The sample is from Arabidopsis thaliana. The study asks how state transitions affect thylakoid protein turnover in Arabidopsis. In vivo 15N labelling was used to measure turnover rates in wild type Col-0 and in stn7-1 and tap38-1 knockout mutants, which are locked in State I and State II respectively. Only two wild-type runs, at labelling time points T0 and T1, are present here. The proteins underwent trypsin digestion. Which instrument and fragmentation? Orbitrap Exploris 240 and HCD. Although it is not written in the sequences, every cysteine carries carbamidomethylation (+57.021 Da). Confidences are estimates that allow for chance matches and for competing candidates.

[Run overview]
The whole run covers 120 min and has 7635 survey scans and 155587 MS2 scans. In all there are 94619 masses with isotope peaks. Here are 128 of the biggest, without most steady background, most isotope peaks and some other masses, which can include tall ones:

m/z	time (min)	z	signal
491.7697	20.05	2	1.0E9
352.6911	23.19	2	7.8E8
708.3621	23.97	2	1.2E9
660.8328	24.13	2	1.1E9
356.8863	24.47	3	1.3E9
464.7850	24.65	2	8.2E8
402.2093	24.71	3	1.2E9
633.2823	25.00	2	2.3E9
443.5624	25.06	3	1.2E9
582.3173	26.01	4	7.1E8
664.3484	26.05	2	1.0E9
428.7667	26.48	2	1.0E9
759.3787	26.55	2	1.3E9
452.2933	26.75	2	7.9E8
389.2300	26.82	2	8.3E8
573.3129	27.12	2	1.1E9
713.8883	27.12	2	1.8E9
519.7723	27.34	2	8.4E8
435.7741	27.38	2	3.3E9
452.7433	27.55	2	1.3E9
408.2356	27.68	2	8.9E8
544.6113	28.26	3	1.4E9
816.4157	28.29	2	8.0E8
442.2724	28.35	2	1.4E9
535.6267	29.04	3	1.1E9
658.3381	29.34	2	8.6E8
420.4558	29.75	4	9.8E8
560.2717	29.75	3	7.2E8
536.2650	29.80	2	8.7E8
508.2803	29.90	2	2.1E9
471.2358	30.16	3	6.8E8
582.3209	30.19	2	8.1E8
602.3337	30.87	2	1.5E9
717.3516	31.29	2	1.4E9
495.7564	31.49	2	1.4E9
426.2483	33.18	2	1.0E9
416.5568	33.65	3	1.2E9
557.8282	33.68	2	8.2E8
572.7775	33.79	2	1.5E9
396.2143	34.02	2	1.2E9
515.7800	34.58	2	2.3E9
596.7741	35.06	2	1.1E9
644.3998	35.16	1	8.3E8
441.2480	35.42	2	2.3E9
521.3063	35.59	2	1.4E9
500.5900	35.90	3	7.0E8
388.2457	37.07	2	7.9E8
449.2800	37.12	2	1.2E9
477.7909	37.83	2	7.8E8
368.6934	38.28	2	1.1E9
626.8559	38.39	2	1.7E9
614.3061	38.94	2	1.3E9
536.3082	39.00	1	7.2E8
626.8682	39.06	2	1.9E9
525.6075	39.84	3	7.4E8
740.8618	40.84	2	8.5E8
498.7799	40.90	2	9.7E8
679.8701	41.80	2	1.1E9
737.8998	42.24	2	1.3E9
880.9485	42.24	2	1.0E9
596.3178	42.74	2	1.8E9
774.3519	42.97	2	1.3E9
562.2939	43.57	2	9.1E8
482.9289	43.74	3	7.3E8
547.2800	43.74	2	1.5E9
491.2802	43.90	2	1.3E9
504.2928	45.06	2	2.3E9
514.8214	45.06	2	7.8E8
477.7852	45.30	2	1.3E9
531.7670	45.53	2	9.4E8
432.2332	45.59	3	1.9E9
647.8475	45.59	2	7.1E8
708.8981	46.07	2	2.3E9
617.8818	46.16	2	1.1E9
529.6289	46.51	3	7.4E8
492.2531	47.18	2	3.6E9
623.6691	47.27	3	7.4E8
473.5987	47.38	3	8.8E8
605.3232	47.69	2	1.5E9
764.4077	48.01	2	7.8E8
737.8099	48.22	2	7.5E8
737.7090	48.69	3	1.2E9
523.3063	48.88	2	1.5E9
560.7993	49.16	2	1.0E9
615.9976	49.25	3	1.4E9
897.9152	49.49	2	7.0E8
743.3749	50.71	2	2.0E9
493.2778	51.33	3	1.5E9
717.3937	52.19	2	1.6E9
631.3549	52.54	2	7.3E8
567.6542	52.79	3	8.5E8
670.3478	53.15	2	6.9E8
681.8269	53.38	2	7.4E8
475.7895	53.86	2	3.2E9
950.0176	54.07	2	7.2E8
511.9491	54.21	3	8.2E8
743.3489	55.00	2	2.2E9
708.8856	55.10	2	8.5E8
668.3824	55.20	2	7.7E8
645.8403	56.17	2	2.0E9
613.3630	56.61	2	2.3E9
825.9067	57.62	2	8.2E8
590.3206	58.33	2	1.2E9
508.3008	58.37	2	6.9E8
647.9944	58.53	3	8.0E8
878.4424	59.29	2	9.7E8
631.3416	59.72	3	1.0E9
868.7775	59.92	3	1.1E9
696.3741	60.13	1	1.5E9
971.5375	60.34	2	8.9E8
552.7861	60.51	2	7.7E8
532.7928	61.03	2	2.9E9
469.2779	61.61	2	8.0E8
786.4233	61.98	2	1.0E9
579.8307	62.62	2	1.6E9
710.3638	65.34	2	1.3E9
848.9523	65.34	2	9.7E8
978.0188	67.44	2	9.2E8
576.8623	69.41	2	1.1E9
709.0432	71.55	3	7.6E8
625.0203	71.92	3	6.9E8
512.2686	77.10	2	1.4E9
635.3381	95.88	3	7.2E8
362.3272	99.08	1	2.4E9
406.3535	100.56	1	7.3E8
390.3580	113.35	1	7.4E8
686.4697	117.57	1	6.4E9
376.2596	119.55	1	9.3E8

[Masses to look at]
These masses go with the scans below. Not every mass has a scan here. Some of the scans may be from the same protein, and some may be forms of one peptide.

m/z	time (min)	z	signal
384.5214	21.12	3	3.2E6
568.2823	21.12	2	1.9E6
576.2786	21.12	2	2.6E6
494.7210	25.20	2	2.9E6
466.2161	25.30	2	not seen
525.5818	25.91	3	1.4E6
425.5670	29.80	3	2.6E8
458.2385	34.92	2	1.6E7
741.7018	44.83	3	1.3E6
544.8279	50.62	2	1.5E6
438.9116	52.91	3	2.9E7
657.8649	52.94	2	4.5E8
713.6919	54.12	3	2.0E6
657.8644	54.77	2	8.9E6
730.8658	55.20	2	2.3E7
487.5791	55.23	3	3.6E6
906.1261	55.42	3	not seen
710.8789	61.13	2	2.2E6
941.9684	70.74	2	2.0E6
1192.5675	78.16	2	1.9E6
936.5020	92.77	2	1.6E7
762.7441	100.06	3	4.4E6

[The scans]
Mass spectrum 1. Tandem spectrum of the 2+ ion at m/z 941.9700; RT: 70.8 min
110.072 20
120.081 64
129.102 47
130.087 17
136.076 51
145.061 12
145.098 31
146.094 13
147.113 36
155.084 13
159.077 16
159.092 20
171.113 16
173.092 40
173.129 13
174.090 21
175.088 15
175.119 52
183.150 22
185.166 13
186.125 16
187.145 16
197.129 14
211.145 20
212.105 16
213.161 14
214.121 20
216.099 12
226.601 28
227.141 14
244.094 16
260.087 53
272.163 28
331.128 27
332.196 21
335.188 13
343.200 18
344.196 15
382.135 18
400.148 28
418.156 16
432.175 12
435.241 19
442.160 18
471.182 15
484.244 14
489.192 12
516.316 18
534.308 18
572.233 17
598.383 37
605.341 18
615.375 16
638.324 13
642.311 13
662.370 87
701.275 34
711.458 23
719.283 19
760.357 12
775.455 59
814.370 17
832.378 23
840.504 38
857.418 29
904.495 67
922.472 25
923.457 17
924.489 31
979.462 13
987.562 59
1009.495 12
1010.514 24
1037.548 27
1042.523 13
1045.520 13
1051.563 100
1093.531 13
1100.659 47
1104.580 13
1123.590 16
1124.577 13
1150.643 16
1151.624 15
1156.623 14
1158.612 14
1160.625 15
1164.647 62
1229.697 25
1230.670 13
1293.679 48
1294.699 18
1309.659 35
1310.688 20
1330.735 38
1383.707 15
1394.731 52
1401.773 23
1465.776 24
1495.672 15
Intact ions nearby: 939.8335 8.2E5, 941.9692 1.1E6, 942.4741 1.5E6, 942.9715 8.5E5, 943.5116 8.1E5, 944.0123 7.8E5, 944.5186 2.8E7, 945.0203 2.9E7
Best match: SGDASATELFELGAVM(ox)LR (confident, 99%)
Protein: Tetratricopeptide repeat domain-containing protein PYG7, chloroplastic (PYG7, B9DHG0)
Interpreted peaks:
1051.563 y9
662.370 y6
904.495 y8
120.081 imm F
1164.647 y10
987.562 y9-CH4SO
775.455 y7
260.087 b3
1394.731 y12
175.119 y1
1293.679 y11
1330.735 y12-CH4SO
701.275 b8-H2O
400.148 b5-H2O
331.128 b4
1229.697 y11-CH4SO
1465.776 y13
832.378 b9
1401.773 y13-CH4SO
719.283 b8
435.241 y3
605.341 y5
534.308 y4
814.370 b9-H2O
572.233 b7-H2O
244.094 int(GDA)
418.156 b5
471.182 b6-H2O
145.061 b2
489.192 b6

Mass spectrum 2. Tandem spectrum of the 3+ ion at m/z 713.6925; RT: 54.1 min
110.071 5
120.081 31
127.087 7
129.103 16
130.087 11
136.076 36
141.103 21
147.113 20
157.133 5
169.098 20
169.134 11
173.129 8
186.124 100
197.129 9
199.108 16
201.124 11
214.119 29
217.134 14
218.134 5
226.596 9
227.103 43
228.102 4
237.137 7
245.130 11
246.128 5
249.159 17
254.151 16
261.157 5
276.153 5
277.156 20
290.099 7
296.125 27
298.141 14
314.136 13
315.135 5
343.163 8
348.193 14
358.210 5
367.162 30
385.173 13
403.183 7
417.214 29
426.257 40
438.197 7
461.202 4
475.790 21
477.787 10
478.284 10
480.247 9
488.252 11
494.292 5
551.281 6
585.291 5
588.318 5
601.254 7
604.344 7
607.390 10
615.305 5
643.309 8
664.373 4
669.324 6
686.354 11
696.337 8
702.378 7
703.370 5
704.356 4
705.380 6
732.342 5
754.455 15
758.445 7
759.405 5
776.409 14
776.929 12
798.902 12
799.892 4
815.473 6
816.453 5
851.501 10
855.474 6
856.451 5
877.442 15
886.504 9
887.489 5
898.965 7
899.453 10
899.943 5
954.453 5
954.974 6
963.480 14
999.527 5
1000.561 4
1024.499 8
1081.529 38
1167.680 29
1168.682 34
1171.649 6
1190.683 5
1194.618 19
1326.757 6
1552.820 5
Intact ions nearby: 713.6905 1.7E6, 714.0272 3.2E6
Best match: NVESISSDILGFTGDEATRK (fairly confident, 90%)
Protein: Protein TRIGALACTOSYLDIACYLGLYCEROL 2, chloroplastic (TGD2, Q9LTR2)
Interpreted peaks:
186.124 a2
1081.529 y10
120.081 imm F
214.119 b2
147.113 y1
1194.618 y11
129.103 y1-H2O
877.442 y8
963.480 y18++
798.902 y15++
130.087 y1-NH3
343.163 b3
898.965 y17++
403.183 int(ISSD)
604.344 y5
290.099 int(SSD)
954.974 y18-NH3++

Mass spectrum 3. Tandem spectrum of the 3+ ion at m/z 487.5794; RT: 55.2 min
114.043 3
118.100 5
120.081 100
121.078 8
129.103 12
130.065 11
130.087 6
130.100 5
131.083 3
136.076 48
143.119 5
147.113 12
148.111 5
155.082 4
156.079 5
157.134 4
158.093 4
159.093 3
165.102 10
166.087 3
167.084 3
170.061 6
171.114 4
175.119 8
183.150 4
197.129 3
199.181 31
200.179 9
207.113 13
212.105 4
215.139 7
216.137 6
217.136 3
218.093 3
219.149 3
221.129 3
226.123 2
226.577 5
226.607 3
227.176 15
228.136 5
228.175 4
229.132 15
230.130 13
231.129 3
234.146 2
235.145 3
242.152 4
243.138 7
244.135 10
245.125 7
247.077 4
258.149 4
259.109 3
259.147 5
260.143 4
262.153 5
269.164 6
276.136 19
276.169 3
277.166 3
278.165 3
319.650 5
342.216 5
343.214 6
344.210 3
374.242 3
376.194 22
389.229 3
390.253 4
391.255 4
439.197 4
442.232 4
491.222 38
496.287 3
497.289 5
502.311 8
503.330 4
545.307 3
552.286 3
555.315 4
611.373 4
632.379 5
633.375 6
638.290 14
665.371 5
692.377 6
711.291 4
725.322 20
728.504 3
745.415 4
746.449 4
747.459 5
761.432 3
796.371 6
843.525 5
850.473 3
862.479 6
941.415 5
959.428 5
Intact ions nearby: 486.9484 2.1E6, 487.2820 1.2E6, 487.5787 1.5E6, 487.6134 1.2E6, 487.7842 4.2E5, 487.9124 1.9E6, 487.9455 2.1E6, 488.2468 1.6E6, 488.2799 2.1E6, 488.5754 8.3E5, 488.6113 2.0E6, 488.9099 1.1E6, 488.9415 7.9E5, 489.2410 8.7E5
Best match: LIFQYASFN(deam)NSR (confident, 98%)
Protein: Photosystem II protein D1 (psbA, P83755)
Interpreted peaks:
120.081 imm F
136.076 imm Y
491.222 y4
199.181 a2
376.194 y3
725.322 y6
276.136 int(FQ)
227.176 b2
638.290 y5
175.119 y1
502.311 b4
245.125 y2-NH3
796.371 y7
941.415 y8-H2O
959.428 y8
665.371 b5
319.650 y5++
262.153 y2
439.197 int(FQY)
158.093 y1-NH3
374.242 b3
552.286 int(IFQY)

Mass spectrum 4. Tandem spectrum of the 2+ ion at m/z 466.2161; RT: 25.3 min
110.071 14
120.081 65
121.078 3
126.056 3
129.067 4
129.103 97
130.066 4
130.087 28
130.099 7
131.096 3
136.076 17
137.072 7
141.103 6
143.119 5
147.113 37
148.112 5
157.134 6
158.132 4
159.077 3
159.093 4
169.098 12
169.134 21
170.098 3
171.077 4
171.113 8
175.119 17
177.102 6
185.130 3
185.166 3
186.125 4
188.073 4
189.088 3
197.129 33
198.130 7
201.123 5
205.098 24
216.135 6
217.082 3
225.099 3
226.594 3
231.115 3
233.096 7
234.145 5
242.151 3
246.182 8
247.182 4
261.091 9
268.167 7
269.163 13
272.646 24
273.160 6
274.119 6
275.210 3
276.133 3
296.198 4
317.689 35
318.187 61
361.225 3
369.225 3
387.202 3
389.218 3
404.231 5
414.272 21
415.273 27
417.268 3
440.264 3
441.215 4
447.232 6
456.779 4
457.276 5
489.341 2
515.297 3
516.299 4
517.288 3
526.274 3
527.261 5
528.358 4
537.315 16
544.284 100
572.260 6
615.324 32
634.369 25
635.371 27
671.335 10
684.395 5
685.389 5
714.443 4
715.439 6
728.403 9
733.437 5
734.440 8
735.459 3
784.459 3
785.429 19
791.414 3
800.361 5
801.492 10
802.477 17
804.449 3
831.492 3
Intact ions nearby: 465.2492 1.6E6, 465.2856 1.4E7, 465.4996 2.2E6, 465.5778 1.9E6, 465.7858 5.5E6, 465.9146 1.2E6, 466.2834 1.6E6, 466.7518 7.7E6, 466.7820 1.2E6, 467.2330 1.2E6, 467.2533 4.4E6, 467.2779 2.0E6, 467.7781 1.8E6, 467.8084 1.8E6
Best match: MEVMHER (leaning, 65%) or something else (doubtful, 35%)
Protein: Photosystem II protein D1 (psbA, P83755), if the peptide is right
Interpreted peaks:
175.119 y1
110.071 imm H
671.335 y5
261.091 b2
233.096 a2
572.260 y4
800.361 y6
441.215 y3

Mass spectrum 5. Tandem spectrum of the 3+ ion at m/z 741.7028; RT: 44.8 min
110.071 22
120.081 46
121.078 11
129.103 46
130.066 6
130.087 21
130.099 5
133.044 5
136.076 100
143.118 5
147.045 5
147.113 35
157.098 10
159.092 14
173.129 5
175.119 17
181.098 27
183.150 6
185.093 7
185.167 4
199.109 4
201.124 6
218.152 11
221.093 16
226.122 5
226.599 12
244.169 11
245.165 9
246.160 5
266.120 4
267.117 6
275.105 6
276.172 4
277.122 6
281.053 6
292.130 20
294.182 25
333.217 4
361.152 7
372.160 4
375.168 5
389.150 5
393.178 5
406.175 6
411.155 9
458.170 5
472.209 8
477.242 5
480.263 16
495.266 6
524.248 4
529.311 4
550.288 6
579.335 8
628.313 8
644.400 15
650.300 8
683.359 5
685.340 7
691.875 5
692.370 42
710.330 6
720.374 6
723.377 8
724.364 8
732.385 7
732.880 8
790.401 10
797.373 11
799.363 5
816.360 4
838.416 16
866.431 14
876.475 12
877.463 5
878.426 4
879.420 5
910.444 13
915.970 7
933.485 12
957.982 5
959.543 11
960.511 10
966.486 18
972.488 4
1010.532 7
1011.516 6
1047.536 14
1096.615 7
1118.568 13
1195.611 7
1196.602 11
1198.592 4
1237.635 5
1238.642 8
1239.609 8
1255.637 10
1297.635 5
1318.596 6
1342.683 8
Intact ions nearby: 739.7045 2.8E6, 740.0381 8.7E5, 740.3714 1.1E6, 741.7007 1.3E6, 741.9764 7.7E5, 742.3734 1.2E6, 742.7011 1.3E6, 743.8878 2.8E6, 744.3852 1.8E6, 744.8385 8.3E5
Best match: YQTVFELSHASGICTGTPVR (confident, 99%)
Protein: Protein TRIGALACTOSYLDIACYLGLYCEROL 2, chloroplastic (TGD2, Q9LTR2)
Interpreted peaks:
136.076 imm Y
120.081 imm F
110.071 imm H
292.130 b2
966.486 y18++
175.119 y1
866.431 y16++
1047.536 y10
1118.568 y11
797.373 b14++
960.511 y9
1255.637 y12
790.401 y7
628.313 y12++
915.970 y17++
275.105 b2-NH3
133.044 imm C(cam)
375.168 b3-H2O
393.178 b3
957.982 y18-NH3++
529.311 y5

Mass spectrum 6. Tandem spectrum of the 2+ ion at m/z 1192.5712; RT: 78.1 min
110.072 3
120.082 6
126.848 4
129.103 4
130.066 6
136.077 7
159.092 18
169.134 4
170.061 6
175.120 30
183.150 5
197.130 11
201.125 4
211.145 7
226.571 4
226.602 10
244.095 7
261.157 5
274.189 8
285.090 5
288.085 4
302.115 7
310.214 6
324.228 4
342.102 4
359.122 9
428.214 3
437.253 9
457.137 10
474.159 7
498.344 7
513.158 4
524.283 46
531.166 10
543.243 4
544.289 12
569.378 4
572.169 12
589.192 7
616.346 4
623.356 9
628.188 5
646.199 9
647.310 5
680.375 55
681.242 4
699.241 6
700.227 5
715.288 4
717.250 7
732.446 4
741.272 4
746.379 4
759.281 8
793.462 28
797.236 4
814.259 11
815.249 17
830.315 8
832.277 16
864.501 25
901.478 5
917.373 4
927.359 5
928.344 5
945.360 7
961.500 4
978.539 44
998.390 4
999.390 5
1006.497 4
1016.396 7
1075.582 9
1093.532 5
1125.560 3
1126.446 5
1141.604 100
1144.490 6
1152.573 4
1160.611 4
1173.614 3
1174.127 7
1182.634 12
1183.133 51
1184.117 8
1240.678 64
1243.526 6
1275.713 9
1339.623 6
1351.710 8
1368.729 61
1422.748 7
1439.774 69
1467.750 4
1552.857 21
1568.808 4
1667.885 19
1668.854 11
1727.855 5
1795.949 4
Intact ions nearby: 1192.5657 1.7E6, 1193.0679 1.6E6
Best match: WDGDDQDLAQVYNALGVSYVR (confident, 99%)
Protein: Tetratricopeptide repeat domain-containing protein PYG7, chloroplastic (PYG7, B9DHG0)
Interpreted peaks:
1141.604 y10
1439.774 y13
1240.678 y11
1368.729 y12
680.375 y6
524.283 y4
978.539 y9
175.120 y1
793.462 y7
864.501 y8
1552.857 y14
1667.885 y15
159.092 imm W
815.249 b7-NH3
832.277 b7
814.259 b7-H2O
623.356 y5
359.122 int(DDQ)
437.253 y3
1351.710 y12-NH3
274.189 y2
1422.748 y13-NH3
945.360 b8
136.077 imm Y
244.095 int(DQ)
717.250 b6
589.192 b5
1016.396 b9
302.115 b2
474.159 b4
1243.526 b11
699.241 b6-H2O
999.390 b9-H2O 13C
927.359 b8-H2O
700.227 b6-NH3
928.344 b8-NH3
1126.446 b10-H2O
998.390 b9-H2O
1795.949 y16
288.085 int(DGD)
917.373 a8
428.214 int(QDLA)

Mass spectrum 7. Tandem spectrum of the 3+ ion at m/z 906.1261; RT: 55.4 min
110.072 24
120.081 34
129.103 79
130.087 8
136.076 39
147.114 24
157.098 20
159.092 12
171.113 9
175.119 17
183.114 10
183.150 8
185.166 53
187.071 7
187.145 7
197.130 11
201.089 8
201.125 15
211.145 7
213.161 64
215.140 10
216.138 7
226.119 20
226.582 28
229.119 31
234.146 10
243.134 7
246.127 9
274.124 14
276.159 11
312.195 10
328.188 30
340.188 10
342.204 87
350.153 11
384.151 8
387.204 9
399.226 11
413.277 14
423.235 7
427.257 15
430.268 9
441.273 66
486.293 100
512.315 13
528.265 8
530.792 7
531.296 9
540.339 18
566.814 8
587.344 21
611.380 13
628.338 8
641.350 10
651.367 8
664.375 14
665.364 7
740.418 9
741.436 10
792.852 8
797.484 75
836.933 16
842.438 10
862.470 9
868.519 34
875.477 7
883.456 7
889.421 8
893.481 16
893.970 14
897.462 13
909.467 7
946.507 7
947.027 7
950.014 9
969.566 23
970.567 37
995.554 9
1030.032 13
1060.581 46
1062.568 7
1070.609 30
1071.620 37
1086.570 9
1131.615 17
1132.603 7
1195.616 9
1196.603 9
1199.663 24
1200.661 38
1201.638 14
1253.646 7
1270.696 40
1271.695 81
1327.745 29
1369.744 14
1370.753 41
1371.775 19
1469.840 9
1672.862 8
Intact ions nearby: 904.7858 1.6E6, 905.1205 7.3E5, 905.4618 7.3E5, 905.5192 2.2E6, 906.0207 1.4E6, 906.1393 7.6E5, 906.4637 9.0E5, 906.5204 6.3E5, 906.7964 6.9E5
Best match: GVSDGELCIISEEPVAPYERPALSK (fairly confident, 90%)
Protein: Monodehydroascorbate reductase 4, peroxisomal (MDAR4, Q9LK94)
Interpreted peaks:
129.103 a2
1060.581 y9
136.076 imm Y
1327.745 y12
147.114 y1
157.098 b2
226.119 b3-H2O
1131.615 y10
893.481 y16++
836.933 y15++
201.125 y4-NH3++
664.375 y12++
1030.032 y18++
234.146 y2
950.014 y17++
1086.570 y19++
1672.862 y15
130.087 y1-NH3
216.138 a3
946.507 y8-NH3
530.792 y9++
Likely also present: IVEVVAETTAPLTPIEK, charge 2, m/z 905.52; its peaks: b2 213.161, b3 342.204, b4 441.273, y4 486.293, b5 540.339, y5 587.344, b6 611.380, b7 740.418, y7 797.484, y8 868.519, y9 969.566, y10 1070.609, y11 1199.663, y12 1270.696

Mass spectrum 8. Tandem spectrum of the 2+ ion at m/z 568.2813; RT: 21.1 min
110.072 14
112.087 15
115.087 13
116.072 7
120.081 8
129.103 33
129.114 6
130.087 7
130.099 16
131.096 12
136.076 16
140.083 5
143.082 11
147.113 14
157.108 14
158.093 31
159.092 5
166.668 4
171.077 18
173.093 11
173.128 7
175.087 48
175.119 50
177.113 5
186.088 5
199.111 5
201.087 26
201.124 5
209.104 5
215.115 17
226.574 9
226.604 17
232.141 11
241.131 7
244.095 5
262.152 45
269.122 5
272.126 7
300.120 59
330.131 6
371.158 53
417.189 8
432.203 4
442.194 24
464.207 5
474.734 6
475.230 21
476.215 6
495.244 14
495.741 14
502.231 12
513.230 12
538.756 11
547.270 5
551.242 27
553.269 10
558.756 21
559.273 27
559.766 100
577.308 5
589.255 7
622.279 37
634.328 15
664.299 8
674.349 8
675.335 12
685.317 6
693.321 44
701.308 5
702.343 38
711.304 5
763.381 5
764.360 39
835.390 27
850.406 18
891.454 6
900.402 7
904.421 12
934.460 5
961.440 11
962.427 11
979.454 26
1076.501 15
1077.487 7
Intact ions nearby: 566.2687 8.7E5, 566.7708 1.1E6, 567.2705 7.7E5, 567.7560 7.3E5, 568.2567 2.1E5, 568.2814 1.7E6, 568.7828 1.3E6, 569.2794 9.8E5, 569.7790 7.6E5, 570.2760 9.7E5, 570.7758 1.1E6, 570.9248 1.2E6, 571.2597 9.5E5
Best match: RESESLW(ox)GR (fairly confident, 90%)
Protein: Photosystem II protein D1 (psbA, P83755)
Interpreted peaks:
559.766 precursor-NH3++
175.119 y1
702.343 b6
158.093 y1-NH3
559.273 precursor-H2O++
979.454 y8
850.406 y7
215.115 y2-NH3
112.087 imm R-NH3
634.328 y5
157.108 y1-H2O
904.421 b7
502.231 b4
961.440 b8
962.427 y8-NH3
232.141 y2
674.349 a6
417.189 y3-NH3
589.255 b5
685.317 b6-NH3
129.114 a1
159.092 imm W
269.122 b2-NH3
763.381 y6

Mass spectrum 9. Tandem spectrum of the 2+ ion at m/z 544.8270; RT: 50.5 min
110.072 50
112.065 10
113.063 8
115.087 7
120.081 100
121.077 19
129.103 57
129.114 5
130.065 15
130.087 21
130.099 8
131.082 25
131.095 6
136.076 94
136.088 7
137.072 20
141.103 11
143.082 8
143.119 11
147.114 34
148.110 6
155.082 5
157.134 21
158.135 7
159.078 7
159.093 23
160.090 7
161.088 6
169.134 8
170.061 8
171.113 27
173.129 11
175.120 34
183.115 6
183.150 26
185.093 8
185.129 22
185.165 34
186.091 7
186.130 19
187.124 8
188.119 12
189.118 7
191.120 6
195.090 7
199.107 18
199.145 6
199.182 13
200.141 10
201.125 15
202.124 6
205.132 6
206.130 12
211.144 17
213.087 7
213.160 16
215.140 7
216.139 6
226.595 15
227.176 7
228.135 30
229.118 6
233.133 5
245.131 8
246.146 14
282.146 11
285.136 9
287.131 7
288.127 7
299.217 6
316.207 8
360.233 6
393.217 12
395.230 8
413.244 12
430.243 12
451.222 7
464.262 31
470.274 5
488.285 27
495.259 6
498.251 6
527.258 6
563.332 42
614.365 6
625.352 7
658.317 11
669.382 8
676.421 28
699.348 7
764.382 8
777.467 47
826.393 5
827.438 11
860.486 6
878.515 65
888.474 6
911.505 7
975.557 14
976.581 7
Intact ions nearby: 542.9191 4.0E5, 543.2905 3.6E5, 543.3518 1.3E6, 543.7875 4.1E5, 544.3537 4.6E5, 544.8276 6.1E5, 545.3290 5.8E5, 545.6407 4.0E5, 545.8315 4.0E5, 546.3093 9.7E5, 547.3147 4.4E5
Best match: LPTTLVAAFR (confident, 99%)
Protein: GTP binding protein-like (HFLX, Q9FJM0)
Interpreted peaks:
120.081 imm F
878.515 y8
777.467 y7
563.332 y5
175.120 y1
464.262 y4
676.421 y6
488.285 y9++
183.150 a2
211.144 b2
975.557 y9
413.244 b4
393.217 y3
395.230 b4-H2O
860.486 y8-H2O
129.114 imm R

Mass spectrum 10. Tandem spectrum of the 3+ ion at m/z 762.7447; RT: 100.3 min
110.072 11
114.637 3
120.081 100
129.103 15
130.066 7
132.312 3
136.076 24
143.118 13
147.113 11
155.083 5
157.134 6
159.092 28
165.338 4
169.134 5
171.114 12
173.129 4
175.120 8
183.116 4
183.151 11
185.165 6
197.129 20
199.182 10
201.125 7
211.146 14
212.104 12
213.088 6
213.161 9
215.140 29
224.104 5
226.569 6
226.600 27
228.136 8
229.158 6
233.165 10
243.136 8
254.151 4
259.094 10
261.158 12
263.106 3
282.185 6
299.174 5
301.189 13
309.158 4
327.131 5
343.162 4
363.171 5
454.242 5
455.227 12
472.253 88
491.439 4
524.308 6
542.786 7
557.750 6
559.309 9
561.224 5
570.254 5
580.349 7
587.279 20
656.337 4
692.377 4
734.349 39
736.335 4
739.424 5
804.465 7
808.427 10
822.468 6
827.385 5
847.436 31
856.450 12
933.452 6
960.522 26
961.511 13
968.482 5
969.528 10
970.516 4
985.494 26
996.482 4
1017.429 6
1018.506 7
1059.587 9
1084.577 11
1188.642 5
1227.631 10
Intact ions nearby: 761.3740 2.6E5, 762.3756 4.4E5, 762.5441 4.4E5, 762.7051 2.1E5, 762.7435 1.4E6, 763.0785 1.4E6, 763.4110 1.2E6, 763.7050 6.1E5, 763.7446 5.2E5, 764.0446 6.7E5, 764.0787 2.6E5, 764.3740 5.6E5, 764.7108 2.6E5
Best match: ELPLALNAFEEVLLFDPNNK (confident, 99%)
Protein: Tetratricopeptide repeat domain-containing protein PYG7, chloroplastic (PYG7, B9DHG0)
Interpreted peaks:
120.081 imm F
472.253 y4
734.349 y6
847.436 y7
215.140 a2
960.522 y8
587.279 y5
129.103 y1-H2O
211.146 int(LP)
261.158 y2
212.104 int(PN)
455.227 y4-NH3
147.113 y1
183.151 int(LP-CO)
259.094 int(EE)
969.528 b9
1227.631 b11
213.161 int(VL)
1059.587 y9
243.136 b2
228.136 int(LN)
804.465 b8-H2O
580.349 int(PLALNA)
282.185 int(PLA)
213.088 int(DP)
524.308 b5
185.165 int(VL-CO)
822.468 b8
299.174 int(ALN)
1188.642 y10
454.242 y4-H2O
570.254 y5-NH3
327.131 int(DPN)
263.106 int(FD)

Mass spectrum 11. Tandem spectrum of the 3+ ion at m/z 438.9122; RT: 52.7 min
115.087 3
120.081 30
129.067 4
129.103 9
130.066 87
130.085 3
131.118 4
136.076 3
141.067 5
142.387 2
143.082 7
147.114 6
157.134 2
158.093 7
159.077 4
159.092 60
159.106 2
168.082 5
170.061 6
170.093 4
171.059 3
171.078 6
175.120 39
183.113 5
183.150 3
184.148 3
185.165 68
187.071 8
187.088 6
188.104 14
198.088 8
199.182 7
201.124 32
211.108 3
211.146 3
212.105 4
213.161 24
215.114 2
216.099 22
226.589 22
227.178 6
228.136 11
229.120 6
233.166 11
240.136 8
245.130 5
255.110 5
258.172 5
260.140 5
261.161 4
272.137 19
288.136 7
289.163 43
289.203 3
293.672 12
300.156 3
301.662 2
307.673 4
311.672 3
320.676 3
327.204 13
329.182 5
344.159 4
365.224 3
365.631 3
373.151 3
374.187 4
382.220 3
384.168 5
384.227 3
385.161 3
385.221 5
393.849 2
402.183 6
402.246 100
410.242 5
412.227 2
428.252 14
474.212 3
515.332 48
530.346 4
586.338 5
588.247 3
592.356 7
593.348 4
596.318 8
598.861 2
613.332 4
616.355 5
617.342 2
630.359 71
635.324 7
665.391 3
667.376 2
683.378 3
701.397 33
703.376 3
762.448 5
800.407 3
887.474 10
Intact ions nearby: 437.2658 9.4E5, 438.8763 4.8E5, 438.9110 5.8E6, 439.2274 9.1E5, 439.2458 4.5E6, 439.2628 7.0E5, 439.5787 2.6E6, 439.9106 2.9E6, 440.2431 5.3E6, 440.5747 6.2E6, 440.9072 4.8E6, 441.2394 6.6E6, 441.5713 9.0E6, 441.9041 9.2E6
Best match: VINTWADIINR (confident, 99%)
Protein: Photosystem II protein D1 (psbA, P83755)
Interpreted peaks:
402.246 y3
630.359 y5
185.165 a2
159.092 imm W
515.332 y4
289.163 y2
175.120 y1
701.397 y6
201.124 int(DI-CO)
213.161 b2
216.099 int(NT)
272.137 y2-NH3
188.104 int(NT-CO)
428.252 b4
327.204 b3
228.136 int(IN)
887.474 y7
198.088 int(NT-H2O)
596.318 b5-H2O
187.071 int(AD)
288.136 int(TW)
158.093 y1-NH3
199.182 int(II-CO)
229.120 int(DI)
227.178 int(II)
258.172 y4++
329.182 int(INT)
410.242 b4-H2O
385.221 y3-NH3
260.140 int(TW-CO)
159.077 int(AD-CO)
613.332 y5-NH3
373.151 int(WAD)
300.156 int(ADI)

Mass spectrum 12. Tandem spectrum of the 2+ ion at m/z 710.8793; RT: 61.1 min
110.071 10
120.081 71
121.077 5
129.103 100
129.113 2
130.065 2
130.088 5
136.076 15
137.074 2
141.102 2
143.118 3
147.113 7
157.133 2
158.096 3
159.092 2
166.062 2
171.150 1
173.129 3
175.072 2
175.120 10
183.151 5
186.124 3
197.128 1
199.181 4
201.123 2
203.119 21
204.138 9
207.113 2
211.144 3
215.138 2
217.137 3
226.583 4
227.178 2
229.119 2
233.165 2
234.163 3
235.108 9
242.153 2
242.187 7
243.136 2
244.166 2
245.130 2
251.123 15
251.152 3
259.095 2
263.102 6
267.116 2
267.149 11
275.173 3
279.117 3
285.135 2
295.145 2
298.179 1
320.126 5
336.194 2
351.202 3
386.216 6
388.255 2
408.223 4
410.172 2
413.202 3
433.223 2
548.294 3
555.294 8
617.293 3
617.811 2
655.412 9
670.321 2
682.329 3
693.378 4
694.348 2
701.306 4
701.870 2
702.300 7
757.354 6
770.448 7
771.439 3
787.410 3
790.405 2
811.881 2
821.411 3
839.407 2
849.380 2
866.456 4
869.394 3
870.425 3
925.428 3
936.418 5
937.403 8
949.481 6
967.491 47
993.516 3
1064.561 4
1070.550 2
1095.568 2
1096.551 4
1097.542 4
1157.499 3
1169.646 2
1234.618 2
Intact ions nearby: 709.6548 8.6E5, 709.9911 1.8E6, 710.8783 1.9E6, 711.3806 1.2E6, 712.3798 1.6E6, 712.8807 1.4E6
Best match: (pyro)-QTLKPLSDFGFGK (confident, 99%)
Protein: Protein TRIGALACTOSYLDIACYLGLYCEROL 2, chloroplastic (TGD2, Q9LTR2)
Interpreted peaks:
129.103 y1-H2O
120.081 imm F
967.491 y9
204.138 y2
555.294 y5
147.113 y1
949.481 y9-H2O
757.354 y7
320.126 int(DFG)
130.088 y1-NH3
408.223 y4
866.456 b8
548.294 y10++
870.425 y8
186.124 y2-H2O
351.202 y3
413.202 int(PLSD)
617.293 int(PLSDFG)
670.321 y6
701.870 precursor-H2O++
1070.550 b10
1095.568 y10
298.179 a3

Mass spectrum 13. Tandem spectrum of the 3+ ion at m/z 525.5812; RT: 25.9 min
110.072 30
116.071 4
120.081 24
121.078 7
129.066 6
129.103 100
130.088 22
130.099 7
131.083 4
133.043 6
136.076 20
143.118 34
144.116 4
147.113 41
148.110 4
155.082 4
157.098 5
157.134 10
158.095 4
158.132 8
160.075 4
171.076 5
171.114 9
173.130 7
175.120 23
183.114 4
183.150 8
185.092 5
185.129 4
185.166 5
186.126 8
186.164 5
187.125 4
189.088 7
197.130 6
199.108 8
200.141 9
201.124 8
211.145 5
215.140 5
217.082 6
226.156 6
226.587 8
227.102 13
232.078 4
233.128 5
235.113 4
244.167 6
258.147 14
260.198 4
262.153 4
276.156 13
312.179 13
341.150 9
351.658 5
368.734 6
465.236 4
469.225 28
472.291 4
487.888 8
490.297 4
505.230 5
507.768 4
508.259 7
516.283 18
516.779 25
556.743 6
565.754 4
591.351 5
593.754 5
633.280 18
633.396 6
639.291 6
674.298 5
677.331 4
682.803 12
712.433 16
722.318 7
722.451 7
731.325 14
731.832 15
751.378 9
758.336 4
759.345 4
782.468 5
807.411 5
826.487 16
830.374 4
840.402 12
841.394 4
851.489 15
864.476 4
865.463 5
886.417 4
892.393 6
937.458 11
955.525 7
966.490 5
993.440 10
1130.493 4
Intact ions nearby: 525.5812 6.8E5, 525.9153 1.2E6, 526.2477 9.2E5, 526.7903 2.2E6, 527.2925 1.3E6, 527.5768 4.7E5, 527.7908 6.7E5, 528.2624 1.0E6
Best match: LPSFHTCVGANDEK (confident, 99%)
Protein: Monodehydroascorbate reductase 4, peroxisomal (MDAR4, Q9LK94)
Interpreted peaks:
129.103 y1-H2O
147.113 y1
110.072 imm H
469.225 int(PSFH)
120.081 imm F
130.088 y1-NH3
633.280 y6
731.832 y13++ 13C
731.325 y13++
258.147 y2-H2O
276.156 y2
682.803 y12++
993.440 y9
487.888 y13+++
183.150 a2
722.318 y13-H2O++
892.393 y8
556.743 y10-H2O++
639.291 y11++
133.043 imm C(cam)
211.145 b2
505.230 y4
674.298 y12-NH3++
1130.493 y10
565.754 y10++

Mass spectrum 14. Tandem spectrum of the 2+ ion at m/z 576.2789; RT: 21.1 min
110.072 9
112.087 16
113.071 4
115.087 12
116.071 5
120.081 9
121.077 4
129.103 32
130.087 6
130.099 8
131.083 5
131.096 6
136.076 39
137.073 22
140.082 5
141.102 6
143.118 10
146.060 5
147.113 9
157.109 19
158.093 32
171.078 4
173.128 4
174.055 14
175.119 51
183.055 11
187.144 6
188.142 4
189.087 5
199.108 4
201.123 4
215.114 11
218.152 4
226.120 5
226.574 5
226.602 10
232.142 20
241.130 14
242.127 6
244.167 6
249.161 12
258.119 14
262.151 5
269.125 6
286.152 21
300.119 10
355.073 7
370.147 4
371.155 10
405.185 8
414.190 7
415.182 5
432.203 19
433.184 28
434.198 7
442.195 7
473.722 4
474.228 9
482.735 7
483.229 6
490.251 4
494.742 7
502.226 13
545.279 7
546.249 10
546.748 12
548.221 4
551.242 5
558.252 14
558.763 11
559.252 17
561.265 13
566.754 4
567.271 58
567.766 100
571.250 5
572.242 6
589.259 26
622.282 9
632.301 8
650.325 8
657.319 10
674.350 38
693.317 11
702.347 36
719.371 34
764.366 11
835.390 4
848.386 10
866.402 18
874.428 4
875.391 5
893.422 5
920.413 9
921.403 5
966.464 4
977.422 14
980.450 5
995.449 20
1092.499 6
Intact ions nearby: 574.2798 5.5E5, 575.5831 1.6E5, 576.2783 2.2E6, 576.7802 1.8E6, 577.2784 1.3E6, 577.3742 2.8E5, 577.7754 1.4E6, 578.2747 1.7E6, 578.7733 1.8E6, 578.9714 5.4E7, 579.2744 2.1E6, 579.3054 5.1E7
Compared with scan 8, the neutral mass is about 16.00 Da heavier. Shared peaks include scan 8's b4, b5, b6, y1 and y2. Moved by the same mass: that scan's b7 to 920.413, b8 to 977.422, y5 to 650.325, y7 to 866.402, y8 to 995.449.
Best match: RESESLW(diox)GR (fairly confident, 90%)
Protein: Photosystem II protein D1 (psbA, P83755)
Interpreted peaks:
567.766 precursor-NH3++
567.271 precursor-H2O++
175.119 y1
674.350 a6
702.347 b6
158.093 y1-NH3
433.184 y3-NH3
589.259 b5
286.152 b2
232.142 y2
995.449 y8
432.203 y3-H2O
157.109 y1-H2O
866.402 y7
112.087 imm R-NH3
977.422 b8
502.226 b4
561.265 a5
215.114 y2-NH3
848.386 y7-H2O
920.413 b7
650.325 y5
572.242 b5-NH3
269.125 b2-NH3
571.250 b5-H2O

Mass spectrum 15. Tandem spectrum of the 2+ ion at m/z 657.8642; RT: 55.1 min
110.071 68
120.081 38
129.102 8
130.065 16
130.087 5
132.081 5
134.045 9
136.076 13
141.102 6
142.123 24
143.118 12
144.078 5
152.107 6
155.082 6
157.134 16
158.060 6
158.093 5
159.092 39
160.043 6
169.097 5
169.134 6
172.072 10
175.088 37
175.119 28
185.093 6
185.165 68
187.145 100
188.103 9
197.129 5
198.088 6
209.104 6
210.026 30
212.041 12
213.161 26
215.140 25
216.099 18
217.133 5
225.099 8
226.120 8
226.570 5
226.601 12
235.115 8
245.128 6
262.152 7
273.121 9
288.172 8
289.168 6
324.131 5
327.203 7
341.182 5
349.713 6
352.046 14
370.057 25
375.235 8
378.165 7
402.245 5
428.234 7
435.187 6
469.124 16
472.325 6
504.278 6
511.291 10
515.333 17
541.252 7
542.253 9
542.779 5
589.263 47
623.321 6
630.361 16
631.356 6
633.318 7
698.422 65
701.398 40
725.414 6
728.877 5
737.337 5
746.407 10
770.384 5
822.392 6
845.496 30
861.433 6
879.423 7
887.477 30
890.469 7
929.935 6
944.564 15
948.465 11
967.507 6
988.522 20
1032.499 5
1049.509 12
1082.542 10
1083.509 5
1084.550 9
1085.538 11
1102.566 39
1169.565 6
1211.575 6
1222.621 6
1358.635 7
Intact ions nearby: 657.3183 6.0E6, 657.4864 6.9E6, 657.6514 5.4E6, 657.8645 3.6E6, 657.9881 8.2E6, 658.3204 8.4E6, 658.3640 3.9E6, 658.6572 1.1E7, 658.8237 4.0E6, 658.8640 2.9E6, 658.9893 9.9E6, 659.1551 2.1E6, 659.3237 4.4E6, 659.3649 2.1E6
The same neutral mass as scan 11, in a different charge state, but 2 min later. The peaks in common include scan 11's b3, y1, y2, y3, y4, y5, y6 and y7.
Best match: VINTWADIINR (confident, 99%)
Protein: Photosystem II protein D1 (psbA, P83755)
Interpreted peaks:
185.165 a2
701.398 y6
1102.566 y9
159.092 imm W
887.477 y7
175.119 y1
213.161 b2
988.522 y8
515.333 y4
630.361 y5
1085.538 y9-NH3
1084.550 y9-H2O
327.203 b3
289.168 y2
402.245 y3
542.779 y9-H2O++
158.093 y1-NH3

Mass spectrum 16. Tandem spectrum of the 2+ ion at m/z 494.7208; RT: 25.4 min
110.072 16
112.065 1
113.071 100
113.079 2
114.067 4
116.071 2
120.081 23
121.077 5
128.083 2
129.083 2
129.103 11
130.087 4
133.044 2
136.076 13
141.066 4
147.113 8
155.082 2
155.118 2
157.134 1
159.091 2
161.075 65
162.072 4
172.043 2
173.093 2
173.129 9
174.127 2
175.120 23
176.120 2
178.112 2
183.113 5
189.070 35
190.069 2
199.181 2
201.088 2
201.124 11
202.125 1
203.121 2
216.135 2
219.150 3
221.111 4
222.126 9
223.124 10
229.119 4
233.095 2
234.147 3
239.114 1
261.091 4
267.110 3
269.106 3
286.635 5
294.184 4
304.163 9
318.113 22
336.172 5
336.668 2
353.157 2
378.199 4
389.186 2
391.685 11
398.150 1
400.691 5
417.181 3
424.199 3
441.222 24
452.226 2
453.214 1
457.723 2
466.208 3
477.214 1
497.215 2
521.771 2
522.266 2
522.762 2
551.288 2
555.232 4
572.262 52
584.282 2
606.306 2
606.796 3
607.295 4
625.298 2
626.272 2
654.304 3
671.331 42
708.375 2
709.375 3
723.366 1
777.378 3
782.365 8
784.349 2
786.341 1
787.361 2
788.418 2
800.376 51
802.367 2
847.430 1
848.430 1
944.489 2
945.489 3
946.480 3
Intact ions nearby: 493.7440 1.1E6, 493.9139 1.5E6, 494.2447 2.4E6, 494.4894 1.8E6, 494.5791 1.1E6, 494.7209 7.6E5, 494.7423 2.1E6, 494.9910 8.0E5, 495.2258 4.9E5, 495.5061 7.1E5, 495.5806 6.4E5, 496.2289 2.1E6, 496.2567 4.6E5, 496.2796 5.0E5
Best match: GMEVMHER (confident, 99%)
Protein: Photosystem II protein D1 (psbA, P83755)
Interpreted peaks:
161.075 a2
572.262 y4
800.376 y6
671.331 y5
189.070 b2
441.222 y3
175.120 y1
318.113 b3
110.072 imm H
391.685 y6-H2O++
201.124 int(EV-CO)
304.163 y2
782.365 y6-H2O
286.635 y4++
336.172 y5++
400.691 y6++
229.119 int(EV)
555.232 y4-NH3
261.091 int(ME)
424.199 y3-NH3
269.106 int(MH)
466.208 y7++
417.181 b4
654.304 y5-NH3
267.110 int(HE)
233.095 int(ME-CO)
497.215 int(EVMH)
389.186 a4
239.114 int(HE-CO)
398.150 int(MHE)
202.125 int(EV-CO) 13C

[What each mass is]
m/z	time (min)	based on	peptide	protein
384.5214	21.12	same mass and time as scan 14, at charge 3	RESESLW(diox)GR	psbA
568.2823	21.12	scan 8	RESESLW(ox)GR	psbA
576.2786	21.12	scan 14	RESESLW(diox)GR	psbA
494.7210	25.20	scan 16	GMEVMHER	psbA
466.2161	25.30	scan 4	MEVMHER (uncertain)	psbA, if the peptide is right
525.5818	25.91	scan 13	LPSFHTCVGANDEK	MDAR4
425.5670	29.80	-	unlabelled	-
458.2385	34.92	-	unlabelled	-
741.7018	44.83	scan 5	YQTVFELSHASGICTGTPVR	TGD2
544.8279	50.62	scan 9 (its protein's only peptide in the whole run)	LPTTLVAAFR	HFLX (rests on one peptide)
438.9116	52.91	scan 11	VINTWADIINR	psbA
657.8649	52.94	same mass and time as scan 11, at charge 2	VINTWADIINR	psbA
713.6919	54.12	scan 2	NVESISSDILGFTGDEATRK	TGD2
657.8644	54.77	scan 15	VINTWADIINR	psbA
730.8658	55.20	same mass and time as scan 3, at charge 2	LIFQYASFN(deam)NSR	psbA
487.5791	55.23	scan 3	LIFQYASFN(deam)NSR	psbA
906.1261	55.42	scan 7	GVSDGELCIISEEPVAPYERPALSK	MDAR4
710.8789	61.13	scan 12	(pyro)-QTLKPLSDFGFGK	TGD2
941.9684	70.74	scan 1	SGDASATELFELGAVM(ox)LR	PYG7
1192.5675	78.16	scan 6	WDGDDQDLAQVYNALGVSYVR	PYG7
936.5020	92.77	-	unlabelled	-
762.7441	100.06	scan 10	ELPLALNAFEEVLLFDPNNK	PYG7

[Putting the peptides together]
- Scans 1, 6 and 10: 3 peptides of Tetratricopeptide repeat domain-containing protein PYG7, chloroplastic (PYG7, B9DHG0). These scans cover residues 163-180, 198-218 and 255-274 of its 301 residues.
- Scans 2, 5 and 12: 3 peptides of Protein TRIGALACTOSYLDIACYLGLYCEROL 2, chloroplastic (TGD2, Q9LTR2). These scans cover residues 79-91, 129-148 and 349-368 of its 381 residues.
- Scans 3, 8, 11, 14, 15 and 16: 4 peptides of Photosystem II protein D1 (psbA, P83755). These scans cover residues 8-16, 258-269, 313-323 and 327-334 of its 353 residues. Scan 4 may belong here too.
- Scans 7 and 13: 2 peptides of Monodehydroascorbate reductase 4, peroxisomal (MDAR4, Q9LK94). These scans cover residues 27-51 and 62-75 of its 488 residues.